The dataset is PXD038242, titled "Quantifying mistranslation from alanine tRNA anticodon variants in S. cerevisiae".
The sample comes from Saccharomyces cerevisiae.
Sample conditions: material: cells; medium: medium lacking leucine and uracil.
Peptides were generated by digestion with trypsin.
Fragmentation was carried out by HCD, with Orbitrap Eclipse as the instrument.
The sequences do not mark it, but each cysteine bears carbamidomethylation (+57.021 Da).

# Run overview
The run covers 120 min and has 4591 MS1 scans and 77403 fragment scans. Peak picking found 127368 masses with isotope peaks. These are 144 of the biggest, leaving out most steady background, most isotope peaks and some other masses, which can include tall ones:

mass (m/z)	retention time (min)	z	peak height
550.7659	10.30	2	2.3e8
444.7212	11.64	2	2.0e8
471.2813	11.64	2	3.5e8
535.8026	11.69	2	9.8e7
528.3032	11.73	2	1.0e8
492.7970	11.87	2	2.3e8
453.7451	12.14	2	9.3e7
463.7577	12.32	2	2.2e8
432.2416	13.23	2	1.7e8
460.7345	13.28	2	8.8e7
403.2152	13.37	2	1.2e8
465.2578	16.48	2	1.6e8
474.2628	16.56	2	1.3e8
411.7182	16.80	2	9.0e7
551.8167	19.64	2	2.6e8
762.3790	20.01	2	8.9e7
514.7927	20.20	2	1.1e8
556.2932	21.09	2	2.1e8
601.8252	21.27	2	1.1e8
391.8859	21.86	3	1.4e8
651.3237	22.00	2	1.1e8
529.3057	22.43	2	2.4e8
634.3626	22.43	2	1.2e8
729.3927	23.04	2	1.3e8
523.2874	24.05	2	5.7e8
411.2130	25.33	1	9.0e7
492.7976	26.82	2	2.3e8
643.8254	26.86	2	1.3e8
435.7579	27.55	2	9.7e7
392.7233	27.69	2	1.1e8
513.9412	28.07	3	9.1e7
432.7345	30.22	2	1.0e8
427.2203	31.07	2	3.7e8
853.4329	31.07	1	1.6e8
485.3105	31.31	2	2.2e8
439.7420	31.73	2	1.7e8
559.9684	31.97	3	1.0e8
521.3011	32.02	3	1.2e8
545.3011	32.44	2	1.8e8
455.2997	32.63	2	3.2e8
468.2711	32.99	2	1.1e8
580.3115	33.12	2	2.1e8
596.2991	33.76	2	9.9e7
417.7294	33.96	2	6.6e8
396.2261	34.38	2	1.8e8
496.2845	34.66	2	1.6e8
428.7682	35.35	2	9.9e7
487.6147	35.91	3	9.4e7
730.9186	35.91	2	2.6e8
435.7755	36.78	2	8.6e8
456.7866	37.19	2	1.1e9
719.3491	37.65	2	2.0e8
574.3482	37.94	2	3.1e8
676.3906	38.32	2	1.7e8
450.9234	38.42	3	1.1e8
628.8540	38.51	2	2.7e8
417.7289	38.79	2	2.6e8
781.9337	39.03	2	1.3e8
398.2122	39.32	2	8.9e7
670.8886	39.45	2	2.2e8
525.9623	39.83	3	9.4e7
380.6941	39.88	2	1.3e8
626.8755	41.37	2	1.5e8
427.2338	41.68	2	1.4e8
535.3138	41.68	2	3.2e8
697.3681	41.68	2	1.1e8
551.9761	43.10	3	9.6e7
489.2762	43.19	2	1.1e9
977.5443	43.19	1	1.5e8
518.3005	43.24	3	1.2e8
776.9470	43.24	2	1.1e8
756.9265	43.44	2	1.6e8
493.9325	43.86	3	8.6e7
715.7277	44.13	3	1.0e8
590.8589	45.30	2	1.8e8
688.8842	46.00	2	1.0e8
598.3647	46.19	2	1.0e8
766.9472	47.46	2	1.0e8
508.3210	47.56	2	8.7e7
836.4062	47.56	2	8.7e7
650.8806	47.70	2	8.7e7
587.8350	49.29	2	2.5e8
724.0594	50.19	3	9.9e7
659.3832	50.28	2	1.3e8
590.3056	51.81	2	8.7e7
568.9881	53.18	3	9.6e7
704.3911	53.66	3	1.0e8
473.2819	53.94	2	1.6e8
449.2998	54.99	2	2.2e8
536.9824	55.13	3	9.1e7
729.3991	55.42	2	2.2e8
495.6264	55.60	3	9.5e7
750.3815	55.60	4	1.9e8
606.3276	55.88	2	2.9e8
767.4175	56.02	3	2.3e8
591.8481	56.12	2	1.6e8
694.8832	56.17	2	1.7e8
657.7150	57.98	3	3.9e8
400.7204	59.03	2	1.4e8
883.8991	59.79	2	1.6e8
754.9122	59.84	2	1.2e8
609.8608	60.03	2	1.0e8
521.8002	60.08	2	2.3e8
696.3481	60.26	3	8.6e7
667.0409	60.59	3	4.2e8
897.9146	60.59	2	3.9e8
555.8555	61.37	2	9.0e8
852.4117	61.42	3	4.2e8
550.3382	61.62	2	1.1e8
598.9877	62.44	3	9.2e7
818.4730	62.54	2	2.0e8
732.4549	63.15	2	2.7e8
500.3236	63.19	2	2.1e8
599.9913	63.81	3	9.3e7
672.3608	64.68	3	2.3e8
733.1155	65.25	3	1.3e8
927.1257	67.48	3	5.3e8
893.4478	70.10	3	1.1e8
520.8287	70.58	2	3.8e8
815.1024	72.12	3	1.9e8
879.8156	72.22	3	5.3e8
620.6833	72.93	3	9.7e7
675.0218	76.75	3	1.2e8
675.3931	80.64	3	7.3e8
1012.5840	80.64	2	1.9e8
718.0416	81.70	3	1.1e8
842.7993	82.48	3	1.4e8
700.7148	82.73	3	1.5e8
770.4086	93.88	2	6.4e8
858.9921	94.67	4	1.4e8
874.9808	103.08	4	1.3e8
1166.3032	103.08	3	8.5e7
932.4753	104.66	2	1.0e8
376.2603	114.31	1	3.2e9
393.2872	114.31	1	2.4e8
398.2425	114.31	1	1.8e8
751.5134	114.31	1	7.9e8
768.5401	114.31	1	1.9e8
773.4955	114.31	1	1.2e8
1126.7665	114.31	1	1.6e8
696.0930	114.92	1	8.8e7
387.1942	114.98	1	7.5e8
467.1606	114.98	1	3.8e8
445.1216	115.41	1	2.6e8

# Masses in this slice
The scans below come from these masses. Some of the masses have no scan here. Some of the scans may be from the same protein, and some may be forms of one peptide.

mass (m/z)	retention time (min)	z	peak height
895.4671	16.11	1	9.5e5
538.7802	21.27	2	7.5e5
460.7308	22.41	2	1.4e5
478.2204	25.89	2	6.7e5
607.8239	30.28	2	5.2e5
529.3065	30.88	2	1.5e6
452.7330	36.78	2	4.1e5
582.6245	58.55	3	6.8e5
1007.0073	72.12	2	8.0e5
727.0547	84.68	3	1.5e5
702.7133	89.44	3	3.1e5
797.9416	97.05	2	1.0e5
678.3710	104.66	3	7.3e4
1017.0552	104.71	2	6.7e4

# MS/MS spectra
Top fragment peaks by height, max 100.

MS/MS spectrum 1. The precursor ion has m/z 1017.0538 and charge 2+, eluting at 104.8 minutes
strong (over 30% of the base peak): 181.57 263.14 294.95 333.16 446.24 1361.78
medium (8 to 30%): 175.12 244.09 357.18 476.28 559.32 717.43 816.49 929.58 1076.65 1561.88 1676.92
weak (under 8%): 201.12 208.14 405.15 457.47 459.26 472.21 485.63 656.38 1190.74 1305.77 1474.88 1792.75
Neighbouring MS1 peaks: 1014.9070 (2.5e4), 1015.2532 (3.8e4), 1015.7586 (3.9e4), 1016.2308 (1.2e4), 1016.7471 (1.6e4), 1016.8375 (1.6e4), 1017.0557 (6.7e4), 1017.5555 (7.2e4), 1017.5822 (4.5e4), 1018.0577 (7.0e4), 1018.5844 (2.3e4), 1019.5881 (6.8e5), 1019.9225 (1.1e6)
Marked peaks:
175.12,y1+
244.09,b2+
357.18,b3+
459.26,y4-NH3+
472.21,b4+
476.28,y4+
717.43,y6+
816.49,y7+
929.58,y8+
1076.65,y9+
1361.78,y12+
1474.88,y13+
1561.88,y14+
1676.92,y15+
Sequence: DQLDSIGDLFIVQLSTIR
Probability correct: 0.99
Protein: tRNA (32-2'-O)-methyltransferase regulator TRM732 (TRM732, Q03496)

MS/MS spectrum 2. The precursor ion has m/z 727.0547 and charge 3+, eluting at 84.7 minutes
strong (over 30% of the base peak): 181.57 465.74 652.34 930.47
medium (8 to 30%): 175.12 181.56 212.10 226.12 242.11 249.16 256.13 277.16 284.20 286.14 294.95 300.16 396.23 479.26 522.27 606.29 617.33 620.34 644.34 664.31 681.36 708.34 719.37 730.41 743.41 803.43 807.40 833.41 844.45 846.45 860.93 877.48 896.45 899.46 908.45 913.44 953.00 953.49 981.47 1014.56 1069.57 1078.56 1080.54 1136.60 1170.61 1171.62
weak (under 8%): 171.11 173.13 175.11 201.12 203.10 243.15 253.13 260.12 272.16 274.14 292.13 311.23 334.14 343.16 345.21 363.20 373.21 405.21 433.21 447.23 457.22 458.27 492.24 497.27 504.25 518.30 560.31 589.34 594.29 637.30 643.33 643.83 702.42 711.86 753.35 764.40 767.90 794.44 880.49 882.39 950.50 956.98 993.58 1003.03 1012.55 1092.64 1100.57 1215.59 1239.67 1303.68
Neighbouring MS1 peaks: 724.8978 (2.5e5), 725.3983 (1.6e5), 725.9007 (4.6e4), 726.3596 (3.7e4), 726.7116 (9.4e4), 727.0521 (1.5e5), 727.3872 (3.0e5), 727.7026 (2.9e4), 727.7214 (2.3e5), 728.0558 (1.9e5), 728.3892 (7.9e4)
Marked peaks:
175.12,y1+
249.16,a2+
277.16,b2+
286.14,internal DGL
343.16,internal K(+42.01)DG
363.20,y3+
405.21,internal IQY
457.22,y8-NH3++
465.74,y8++
492.24,y4+
518.30,b4+
522.27,y9++
606.29,y5+
681.36,b5+
719.37,y6+
794.44,b6+
833.41,y7+
844.45,b14++
913.44,y8-NH3+
930.47,y8+
1003.03,b17++
1100.57,y10+
1136.60,b9+
1215.59,y11+
Sequence: YLIQYIK(+42.01)DGLPNLNESTR
Probability correct: 0.99
Protein: tRNA (32-2'-O)-methyltransferase regulator TRM732 (TRM732, Q03496)
Looks chimeric with: VALTGLTIAEYFR (2+), giving b2+ 171.11, b3+ 284.20, y7+ 899.46, y8+ 1012.55, y9+ 1069.57, y10+ 1170.61

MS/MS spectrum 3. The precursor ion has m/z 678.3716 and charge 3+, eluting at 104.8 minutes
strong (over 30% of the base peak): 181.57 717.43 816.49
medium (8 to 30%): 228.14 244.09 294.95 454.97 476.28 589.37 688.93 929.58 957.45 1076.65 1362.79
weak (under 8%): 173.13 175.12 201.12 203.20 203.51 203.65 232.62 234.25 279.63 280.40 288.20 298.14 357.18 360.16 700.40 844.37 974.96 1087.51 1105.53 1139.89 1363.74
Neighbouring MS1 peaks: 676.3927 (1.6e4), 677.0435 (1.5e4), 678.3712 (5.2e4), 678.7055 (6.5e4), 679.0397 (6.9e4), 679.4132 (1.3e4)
Same neutral mass as scan 1, at another charge and at about the same time. Shared peaks include that scan's b2+, b3+, y1+, y4+, y6+, y7+, y8+ and y9+.
Marked peaks:
173.13,internal SI-CO
175.12,y1+
201.12,internal SI
228.14,internal VQ
244.09,b2+
288.20,y2+
357.18,b3+
476.28,y4+
589.37,y5+
700.40,y6-NH3+
717.43,y6+
816.49,y7+
844.37,b8+
929.58,y8+
957.45,b9+
1076.65,y9+
1087.51,b10-NH3+
Sequence: DQLDSIGDLFIVQLSTIR
Probability correct: 0.99
Protein: tRNA (32-2'-O)-methyltransferase regulator TRM732 (TRM732, Q03496)

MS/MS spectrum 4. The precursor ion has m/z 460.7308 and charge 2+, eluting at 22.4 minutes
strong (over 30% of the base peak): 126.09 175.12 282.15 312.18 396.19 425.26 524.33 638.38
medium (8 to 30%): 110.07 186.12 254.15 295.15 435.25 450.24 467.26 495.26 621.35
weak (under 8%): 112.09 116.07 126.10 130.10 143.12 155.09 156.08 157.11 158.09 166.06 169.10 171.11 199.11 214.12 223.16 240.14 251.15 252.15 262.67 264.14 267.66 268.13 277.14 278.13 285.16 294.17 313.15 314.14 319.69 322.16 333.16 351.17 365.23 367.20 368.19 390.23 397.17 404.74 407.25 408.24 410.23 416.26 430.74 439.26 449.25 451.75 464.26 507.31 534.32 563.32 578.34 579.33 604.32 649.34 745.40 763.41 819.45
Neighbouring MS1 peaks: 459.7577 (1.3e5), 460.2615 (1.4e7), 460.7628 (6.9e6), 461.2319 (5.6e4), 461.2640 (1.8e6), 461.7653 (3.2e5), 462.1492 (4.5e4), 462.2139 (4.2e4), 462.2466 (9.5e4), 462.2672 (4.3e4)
Marked peaks:
112.09,imm R-NH3
157.11,y1-H2O+
158.09,y1-NH3+
175.12,y1+
416.26,y3+
Sequence: DM(+15.99)ELIQR
Probability correct: 0.70
Not ruled out: none of these, probability 0.30
Protein: tRNA (32-2'-O)-methyltransferase regulator TRM732 (TRM732, Q03496), if the peptide is right

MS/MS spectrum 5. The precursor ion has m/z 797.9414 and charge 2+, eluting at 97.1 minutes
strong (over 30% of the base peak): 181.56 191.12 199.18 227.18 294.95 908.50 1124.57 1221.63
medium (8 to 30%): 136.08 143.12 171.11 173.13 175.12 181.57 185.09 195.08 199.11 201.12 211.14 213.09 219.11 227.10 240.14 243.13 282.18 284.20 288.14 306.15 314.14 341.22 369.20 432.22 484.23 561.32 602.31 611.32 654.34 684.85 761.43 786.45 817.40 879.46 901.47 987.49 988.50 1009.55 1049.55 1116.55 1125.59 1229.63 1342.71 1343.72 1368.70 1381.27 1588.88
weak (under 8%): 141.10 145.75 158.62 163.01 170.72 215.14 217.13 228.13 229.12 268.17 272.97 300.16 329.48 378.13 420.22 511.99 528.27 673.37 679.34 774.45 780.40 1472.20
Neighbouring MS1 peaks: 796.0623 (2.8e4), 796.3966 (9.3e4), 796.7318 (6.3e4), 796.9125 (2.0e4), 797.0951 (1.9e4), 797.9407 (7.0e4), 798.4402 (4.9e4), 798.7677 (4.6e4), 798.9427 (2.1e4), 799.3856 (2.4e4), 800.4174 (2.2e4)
Marked peaks:
175.12,y1+
199.18,a2+
227.18,b2+
314.14,internal PDT
561.32,y4+
602.31,y10-H2O++
611.32,y10++
684.85,y11++
761.43,y6+
908.50,y7+
1009.55,y8+
1124.57,y9+
1221.63,y10+
1368.70,y11+
Sequence: LIFPDTFSICLLR
Probability correct: 0.99
Protein: tRNA (32-2'-O)-methyltransferase regulator TRM732 (TRM732, Q03496)

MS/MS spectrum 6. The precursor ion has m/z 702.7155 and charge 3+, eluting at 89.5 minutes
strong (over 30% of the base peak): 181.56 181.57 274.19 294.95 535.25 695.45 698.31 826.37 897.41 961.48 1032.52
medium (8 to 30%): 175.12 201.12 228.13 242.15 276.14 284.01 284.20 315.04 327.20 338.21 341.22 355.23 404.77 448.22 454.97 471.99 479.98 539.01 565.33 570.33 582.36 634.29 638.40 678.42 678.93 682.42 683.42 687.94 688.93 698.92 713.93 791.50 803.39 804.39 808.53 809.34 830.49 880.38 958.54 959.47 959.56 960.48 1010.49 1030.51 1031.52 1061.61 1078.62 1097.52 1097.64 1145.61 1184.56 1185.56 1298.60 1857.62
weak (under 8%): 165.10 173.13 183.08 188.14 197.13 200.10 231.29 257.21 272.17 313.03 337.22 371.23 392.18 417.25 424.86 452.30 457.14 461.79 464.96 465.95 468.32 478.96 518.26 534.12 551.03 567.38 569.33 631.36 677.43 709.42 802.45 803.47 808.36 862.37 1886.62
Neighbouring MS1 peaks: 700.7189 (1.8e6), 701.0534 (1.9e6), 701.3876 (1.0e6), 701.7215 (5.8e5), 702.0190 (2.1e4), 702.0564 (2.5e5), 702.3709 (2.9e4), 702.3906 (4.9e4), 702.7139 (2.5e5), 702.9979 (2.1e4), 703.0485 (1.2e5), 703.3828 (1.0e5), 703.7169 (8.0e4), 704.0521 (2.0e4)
Marked peaks:
175.12,y1+
242.15,b2+
337.22,b3-H2O+
338.21,b3-NH3+
341.22,internal LLN
355.23,b3+
448.22,y4+
468.32,b4+
535.25,y5+
565.33,b5-NH3+
582.36,b5+
677.43,b6-H2O+
678.42,b6-NH3+
695.45,b6+
698.31,y6+
791.50,b7-NH3+
808.36,y7-H2O+
808.53,b7+
809.34,y7-NH3+
826.37,y7+
880.38,y8-NH3+
897.41,y8+
1010.49,y9+
1078.62,b10-H2O+
1097.52,y10+
1184.56,y11+
1185.56,y11+ 13C
1298.60,y12+
Sequence: QLLLNILNSSIAQYSGSER
Probability correct: 0.99
Protein: tRNA (32-2'-O)-methyltransferase regulator TRM732 (TRM732, Q03496)

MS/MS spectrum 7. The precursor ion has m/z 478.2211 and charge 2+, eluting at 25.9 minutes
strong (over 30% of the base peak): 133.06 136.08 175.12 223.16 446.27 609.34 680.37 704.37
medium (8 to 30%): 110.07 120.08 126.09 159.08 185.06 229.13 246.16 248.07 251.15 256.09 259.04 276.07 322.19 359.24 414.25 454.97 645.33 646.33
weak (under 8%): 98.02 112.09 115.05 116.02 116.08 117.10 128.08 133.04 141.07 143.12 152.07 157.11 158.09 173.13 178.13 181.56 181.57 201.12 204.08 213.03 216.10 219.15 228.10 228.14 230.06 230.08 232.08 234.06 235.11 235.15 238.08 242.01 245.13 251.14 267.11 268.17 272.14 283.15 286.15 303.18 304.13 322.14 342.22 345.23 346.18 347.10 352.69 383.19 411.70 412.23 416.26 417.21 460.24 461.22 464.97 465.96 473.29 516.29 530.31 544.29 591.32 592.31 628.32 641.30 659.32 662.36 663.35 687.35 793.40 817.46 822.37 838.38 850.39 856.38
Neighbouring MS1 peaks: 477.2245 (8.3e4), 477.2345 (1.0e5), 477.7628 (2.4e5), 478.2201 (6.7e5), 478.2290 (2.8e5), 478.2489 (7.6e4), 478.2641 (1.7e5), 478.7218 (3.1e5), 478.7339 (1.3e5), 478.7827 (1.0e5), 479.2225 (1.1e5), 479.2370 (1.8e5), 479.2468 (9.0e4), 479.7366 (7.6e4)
Marked peaks:
112.09,imm R-NH3
133.04,imm C(cam)
136.08,imm Y
157.11,y1-H2O+
158.09,y1-NH3+
173.13,internal SL-CO
175.12,y1+
201.12,internal SL
204.08,internal CA-CO
229.13,y2-NH3+
232.08,internal CA
235.11,internal AY
246.16,y2+
248.07,a2+
276.07,b2+
304.13,internal AYS-H2O
322.14,internal AYS
342.22,y3-NH3+
347.10,b3+
359.24,y3+
411.70,y7-H2O++
446.27,y4+
591.32,y5-H2O+
592.31,y5-NH3+
609.34,y5+
662.36,y6-H2O+
663.35,y6-NH3+
680.37,y6+
Sequence: DCAYSLAR
Probability correct: 0.99
Protein: tRNA (32-2'-O)-methyltransferase regulator TRM732 (TRM732, Q03496)

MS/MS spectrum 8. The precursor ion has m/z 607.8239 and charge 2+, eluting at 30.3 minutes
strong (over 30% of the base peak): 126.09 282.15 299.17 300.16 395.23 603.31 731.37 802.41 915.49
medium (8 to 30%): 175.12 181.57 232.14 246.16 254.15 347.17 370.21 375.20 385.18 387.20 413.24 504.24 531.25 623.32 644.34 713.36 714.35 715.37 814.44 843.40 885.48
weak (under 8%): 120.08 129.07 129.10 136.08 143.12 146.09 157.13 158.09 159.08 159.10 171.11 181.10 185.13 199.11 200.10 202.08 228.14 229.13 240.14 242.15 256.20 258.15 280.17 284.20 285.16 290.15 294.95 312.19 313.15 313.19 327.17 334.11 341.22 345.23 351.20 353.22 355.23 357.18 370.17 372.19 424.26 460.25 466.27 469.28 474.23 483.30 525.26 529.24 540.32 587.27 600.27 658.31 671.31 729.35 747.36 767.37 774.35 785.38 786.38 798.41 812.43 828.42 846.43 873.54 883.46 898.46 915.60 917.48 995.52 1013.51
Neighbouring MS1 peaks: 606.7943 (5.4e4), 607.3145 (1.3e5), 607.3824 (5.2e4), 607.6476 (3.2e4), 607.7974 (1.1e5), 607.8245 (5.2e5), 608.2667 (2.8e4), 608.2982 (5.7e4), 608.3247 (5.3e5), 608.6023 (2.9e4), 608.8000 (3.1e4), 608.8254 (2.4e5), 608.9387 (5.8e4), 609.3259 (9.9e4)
Marked peaks:
126.09,imm K(ac)-NH3
143.12,imm K(ac)
157.13,internal LA-CO
158.09,y1-NH3+
175.12,y1+
185.13,internal LA
200.10,internal AQ
228.14,internal QV
229.13,y2-NH3+
246.16,y2+
256.20,internal K(+42.01)L-CO
282.15,b2-H2O+
284.20,internal K(+42.01)L
299.17,internal AQV
300.16,b2+
313.19,internal LAQ
355.23,internal K(+42.01)LA
375.20,y3+
395.23,b3-H2O+
413.24,b3+
466.27,b4-H2O+
483.30,internal K(+42.01)LAQ
504.24,y4+
603.31,y5+
713.36,y6-H2O+
714.35,y6-NH3+
731.37,y6+
785.38,y7-NH3+
802.41,y7+
898.46,y8-NH3+
915.49,y8+
Sequence: EK(+42.01)LAQVEEAR
Probability correct: 0.99
Protein: tRNA (32-2'-O)-methyltransferase regulator TRM732 (TRM732, Q03496)

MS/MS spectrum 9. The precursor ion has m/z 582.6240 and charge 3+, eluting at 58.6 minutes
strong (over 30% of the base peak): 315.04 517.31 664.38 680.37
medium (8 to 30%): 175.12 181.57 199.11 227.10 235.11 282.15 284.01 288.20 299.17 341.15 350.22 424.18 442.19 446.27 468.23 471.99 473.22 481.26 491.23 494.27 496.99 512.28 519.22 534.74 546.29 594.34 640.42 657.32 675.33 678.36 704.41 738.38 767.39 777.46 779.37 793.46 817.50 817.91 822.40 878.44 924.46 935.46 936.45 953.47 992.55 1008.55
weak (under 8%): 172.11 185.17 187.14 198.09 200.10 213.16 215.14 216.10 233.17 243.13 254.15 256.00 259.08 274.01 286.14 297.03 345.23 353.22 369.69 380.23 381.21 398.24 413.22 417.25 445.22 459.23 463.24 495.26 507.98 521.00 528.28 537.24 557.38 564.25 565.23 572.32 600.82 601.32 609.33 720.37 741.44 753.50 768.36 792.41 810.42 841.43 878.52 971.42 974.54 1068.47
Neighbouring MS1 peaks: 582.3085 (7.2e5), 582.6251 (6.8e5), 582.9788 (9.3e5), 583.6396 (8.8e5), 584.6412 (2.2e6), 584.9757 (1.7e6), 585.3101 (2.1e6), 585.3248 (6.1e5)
Marked peaks:
175.12,y1+
185.17,a2+
213.16,b2+
288.20,y2+
350.22,b3+
417.25,y3+
481.26,b4+
528.28,y4-H2O+
546.29,y4+
594.34,b5+
657.32,y5-H2O+
675.33,y5+
792.41,b7-H2O+
810.42,b7+
822.40,y6+
924.46,b8+
936.45,y7+
Sequence: VLHMLSENFEEEIR
Probability correct: 0.99
Protein: tRNA (32-2'-O)-methyltransferase regulator TRM732 (TRM732, Q03496)

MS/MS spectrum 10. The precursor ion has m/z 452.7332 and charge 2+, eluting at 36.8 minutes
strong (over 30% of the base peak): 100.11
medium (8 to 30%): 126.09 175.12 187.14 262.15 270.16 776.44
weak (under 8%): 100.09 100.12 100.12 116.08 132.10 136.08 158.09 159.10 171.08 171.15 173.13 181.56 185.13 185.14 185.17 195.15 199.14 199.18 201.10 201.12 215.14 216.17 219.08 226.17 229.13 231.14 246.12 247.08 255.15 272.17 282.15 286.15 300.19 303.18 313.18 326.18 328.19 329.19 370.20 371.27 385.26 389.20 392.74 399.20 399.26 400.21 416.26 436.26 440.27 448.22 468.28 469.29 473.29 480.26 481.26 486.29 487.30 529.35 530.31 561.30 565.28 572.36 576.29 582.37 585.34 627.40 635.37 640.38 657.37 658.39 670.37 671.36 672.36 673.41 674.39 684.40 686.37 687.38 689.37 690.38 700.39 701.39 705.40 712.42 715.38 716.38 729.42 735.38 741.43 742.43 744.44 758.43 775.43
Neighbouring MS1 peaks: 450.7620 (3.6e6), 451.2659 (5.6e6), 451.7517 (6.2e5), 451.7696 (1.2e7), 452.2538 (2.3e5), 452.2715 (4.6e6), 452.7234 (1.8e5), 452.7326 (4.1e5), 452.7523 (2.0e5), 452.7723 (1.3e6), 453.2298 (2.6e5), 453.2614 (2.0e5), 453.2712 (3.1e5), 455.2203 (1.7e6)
Marked peaks:
158.09,y1-NH3+
175.12,y1+
219.08,a2+
247.08,b2+
286.15,y2-NH3+
303.18,y2+
416.26,y3+
529.35,y4+
640.38,y5-H2O+
658.39,y5+
Sequence: DMELIQR
Probability correct: 0.90
Protein: tRNA (32-2'-O)-methyltransferase regulator TRM732 (TRM732, Q03496)

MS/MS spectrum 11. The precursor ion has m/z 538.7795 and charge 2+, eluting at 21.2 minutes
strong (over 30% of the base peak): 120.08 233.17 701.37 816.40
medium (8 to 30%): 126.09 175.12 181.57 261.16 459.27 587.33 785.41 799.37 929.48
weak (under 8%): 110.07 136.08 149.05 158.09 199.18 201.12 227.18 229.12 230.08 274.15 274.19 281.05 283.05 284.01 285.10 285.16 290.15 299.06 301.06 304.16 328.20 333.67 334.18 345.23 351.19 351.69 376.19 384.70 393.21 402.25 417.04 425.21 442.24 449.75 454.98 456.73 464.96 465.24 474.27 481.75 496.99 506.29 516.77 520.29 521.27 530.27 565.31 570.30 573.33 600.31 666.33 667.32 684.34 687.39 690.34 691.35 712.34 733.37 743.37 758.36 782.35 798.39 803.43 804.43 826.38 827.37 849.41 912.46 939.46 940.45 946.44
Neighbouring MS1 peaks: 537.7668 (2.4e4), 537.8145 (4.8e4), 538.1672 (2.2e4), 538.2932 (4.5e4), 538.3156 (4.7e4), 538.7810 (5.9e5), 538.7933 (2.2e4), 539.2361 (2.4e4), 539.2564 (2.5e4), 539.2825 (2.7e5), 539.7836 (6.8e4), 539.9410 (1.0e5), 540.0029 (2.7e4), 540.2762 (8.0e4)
Marked peaks:
120.08,imm F
126.09,imm K(ac)-NH3
158.09,y1-NH3+
175.12,y1+
201.12,internal LD-CO
229.12,internal LD
230.08,internal DN
233.17,a2+
261.16,b2+
285.16,internal NK(+42.01)
328.20,y2-NH3+
345.23,y2+
351.19,y5++
376.19,b3+
442.24,y3-NH3+
456.73,y7-NH3++
459.27,y3+
465.24,y7++
530.27,precursor-NH3++
570.30,y4-NH3+
587.33,y4+
684.34,y5-NH3+
701.37,y5+
798.39,y6-H2O+
799.37,y6-NH3+
816.40,y6+
912.46,y7-NH3+
929.48,y7+
Sequence: FLDNQNK(+42.01)R
Probability correct: 0.99
Protein: tRNA (32-2'-O)-methyltransferase regulator TRM732 (TRM732, Q03496) (or a close relative)

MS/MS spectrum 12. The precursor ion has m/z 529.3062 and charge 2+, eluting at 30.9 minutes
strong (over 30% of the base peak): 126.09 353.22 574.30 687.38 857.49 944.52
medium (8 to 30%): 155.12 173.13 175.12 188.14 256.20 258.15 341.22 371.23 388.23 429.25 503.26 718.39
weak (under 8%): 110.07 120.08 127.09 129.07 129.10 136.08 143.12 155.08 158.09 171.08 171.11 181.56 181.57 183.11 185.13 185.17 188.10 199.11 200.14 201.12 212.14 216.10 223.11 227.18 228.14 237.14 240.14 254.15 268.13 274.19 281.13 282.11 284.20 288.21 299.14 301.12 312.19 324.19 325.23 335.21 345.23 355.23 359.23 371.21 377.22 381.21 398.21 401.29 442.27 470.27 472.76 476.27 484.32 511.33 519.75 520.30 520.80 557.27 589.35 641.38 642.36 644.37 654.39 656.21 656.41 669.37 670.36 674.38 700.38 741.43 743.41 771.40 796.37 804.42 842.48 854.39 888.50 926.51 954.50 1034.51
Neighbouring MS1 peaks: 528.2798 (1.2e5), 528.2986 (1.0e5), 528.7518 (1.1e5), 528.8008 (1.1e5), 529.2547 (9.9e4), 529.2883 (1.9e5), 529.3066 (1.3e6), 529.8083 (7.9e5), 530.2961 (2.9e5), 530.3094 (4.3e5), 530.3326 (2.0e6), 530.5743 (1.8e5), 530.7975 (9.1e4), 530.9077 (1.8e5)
Marked peaks:
126.09,imm K(ac)-NH3
143.12,imm K(ac)
158.09,y1-NH3+
173.13,a2+
175.12,y1+
183.11,b2-H2O+
185.13,internal LA
201.12,b2+
240.14,internal SK(+42.01)-H2O
256.20,internal K(+42.01)L-CO
258.15,internal SK(+42.01)
274.19,y2+
284.20,internal K(+42.01)L
301.12,internal ADN
353.22,b3-H2O+
355.23,internal K(+42.01)LA
371.21,y3-NH3+
371.23,b3+
388.23,y3+
429.25,y7++
442.27,internal SK(+42.01)LA
470.27,internal K(+42.01)LAD
472.76,y8++
484.32,b4+
503.26,y4+
520.30,precursor-H2O++
557.27,y5-NH3+
574.30,y5+
669.37,y6-H2O+
670.36,y6-NH3+
687.38,y6+
857.49,y7+
926.51,y8-H2O+
944.52,y8+
Sequence: LSK(+42.01)LADNVR
Probability correct: 0.99
Protein: Growth regulation protein (WHI2, P12611)

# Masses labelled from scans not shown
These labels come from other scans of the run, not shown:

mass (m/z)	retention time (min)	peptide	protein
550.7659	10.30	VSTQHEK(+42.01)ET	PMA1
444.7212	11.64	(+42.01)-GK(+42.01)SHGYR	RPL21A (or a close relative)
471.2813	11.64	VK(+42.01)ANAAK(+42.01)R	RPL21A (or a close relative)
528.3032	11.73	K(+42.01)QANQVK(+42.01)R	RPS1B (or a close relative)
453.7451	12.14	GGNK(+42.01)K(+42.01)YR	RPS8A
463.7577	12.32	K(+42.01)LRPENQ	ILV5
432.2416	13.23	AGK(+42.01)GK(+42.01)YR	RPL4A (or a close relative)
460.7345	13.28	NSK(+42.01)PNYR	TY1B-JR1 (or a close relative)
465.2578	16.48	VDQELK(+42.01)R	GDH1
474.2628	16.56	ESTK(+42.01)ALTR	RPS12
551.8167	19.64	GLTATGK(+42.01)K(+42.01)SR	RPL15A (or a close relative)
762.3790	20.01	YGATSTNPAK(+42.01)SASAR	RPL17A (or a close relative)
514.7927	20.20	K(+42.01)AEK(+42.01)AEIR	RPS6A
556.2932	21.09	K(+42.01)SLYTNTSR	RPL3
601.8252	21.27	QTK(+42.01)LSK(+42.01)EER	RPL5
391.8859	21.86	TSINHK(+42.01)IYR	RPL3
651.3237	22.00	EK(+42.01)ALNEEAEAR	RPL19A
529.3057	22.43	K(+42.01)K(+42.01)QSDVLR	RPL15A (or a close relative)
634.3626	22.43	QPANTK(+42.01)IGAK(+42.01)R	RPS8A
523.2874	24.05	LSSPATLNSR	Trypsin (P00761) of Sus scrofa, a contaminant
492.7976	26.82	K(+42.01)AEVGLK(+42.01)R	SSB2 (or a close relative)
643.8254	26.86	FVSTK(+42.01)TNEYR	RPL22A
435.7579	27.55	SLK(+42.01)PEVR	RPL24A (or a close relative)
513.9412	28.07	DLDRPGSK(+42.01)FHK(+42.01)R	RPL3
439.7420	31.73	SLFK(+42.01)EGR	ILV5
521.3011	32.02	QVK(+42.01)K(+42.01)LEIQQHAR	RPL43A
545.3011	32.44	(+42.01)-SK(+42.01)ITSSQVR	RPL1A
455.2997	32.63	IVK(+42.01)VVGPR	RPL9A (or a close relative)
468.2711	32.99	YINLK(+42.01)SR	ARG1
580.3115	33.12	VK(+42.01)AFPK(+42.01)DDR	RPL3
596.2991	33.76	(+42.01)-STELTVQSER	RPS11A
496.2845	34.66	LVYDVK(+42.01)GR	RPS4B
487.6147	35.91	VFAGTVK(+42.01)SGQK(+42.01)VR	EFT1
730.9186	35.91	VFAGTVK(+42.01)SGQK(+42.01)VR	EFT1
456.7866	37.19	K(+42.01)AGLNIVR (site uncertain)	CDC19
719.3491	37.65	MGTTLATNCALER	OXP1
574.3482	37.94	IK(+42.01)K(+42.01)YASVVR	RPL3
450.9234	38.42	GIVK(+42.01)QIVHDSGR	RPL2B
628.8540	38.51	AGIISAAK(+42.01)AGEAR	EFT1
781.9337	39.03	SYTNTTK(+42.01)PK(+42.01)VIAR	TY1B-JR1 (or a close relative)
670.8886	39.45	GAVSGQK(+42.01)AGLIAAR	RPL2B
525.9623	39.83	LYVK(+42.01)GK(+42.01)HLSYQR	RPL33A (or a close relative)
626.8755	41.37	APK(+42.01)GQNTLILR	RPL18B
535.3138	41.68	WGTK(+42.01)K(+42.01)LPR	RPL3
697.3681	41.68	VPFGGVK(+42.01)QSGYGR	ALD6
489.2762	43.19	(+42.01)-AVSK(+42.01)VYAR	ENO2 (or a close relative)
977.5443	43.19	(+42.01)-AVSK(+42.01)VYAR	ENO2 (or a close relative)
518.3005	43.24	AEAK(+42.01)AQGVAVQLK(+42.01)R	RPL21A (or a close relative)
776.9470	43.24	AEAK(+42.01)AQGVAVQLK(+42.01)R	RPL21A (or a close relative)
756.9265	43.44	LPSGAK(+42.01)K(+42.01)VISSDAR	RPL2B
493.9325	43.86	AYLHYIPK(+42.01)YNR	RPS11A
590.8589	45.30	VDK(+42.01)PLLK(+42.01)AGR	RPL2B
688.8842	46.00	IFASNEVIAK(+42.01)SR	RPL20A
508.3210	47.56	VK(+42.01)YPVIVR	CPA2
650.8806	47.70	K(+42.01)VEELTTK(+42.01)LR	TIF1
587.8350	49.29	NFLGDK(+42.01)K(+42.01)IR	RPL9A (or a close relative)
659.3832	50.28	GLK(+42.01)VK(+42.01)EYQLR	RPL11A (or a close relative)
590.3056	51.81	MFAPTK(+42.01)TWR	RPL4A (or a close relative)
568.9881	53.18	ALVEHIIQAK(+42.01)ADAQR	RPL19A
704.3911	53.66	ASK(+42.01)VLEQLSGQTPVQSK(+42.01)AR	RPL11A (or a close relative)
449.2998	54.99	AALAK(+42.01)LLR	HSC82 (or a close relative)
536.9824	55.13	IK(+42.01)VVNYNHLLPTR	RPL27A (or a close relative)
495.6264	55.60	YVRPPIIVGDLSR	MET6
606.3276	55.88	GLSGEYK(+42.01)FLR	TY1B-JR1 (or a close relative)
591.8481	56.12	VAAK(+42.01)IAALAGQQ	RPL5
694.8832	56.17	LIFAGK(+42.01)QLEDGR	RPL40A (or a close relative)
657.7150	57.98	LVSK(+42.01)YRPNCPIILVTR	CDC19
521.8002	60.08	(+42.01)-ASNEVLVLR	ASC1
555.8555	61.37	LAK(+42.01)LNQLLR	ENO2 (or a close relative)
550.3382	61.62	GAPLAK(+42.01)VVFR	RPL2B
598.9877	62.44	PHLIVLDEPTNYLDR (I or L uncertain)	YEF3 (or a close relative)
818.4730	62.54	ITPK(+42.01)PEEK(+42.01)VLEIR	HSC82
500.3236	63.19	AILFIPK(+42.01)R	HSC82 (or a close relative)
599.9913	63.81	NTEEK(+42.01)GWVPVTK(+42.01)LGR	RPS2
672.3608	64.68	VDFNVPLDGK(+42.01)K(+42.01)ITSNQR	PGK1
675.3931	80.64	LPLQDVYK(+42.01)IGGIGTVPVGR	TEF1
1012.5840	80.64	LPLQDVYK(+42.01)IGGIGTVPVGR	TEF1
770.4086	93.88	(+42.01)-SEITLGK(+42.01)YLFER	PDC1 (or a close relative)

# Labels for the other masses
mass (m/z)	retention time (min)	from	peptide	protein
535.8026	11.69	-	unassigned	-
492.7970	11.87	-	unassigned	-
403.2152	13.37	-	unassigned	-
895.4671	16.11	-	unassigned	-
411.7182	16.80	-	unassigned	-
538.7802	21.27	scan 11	FLDNQNK(+42.01)R	TRM732 (or a close relative)
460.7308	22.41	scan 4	DM(+15.99)ELIQR (uncertain)	TRM732, if the peptide is right
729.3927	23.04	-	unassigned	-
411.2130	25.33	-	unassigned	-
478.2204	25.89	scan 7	DCAYSLAR	TRM732
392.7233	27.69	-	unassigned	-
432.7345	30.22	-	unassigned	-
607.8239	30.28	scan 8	EK(+42.01)LAQVEEAR	TRM732
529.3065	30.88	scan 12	LSK(+42.01)LADNVR	WHI2
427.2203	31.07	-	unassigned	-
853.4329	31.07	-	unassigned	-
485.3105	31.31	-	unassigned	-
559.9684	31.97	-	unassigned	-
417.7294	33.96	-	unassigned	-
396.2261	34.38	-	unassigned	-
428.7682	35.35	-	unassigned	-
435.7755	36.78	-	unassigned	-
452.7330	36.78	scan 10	DMELIQR	TRM732
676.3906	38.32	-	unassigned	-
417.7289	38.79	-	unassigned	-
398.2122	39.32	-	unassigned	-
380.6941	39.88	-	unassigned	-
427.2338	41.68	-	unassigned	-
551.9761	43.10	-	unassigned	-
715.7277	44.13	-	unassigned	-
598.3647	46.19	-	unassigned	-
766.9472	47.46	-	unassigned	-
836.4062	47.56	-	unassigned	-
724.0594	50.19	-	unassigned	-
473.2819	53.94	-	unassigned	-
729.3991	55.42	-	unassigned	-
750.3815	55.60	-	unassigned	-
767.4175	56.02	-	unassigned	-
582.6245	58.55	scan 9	VLHMLSENFEEEIR	TRM732
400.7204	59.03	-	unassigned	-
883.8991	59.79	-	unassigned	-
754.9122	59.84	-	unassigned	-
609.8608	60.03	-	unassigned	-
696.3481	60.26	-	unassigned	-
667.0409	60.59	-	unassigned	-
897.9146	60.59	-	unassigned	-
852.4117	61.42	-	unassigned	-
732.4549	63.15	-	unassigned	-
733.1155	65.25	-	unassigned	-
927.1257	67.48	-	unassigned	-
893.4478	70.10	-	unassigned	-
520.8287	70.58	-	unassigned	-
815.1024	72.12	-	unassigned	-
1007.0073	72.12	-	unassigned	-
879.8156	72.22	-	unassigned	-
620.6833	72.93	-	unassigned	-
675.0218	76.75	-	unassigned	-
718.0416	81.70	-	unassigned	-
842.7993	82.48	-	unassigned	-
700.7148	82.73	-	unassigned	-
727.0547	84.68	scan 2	YLIQYIK(+42.01)DGLPNLNESTR	TRM732
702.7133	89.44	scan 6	QLLLNILNSSIAQYSGSER	TRM732
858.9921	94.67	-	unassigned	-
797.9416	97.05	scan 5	LIFPDTFSICLLR	TRM732
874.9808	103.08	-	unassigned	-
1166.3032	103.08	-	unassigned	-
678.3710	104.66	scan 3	DQLDSIGDLFIVQLSTIR	TRM732
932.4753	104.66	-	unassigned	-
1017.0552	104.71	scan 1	DQLDSIGDLFIVQLSTIR	TRM732
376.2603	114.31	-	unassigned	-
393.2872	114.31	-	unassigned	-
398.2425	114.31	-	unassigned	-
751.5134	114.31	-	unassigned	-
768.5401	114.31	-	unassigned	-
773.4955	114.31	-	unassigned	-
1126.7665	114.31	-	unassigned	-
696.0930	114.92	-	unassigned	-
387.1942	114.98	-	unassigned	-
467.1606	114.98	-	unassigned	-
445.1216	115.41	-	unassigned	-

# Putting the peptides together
- Scans 1, 2, 3, 5, 6, 7, 8, 9, 10 and 11: 9 peptides of tRNA (32-2'-O)-methyltransferase regulator TRM732 (TRM732, Q03496). These scans cover residues 47-77, 383-390, 407-416, 462-469, 684-701, 877-895, 947-960 and 994-1000 of its 1420 residues. 1 of the peptides could also come from a close relative. Scan 4 may belong here too.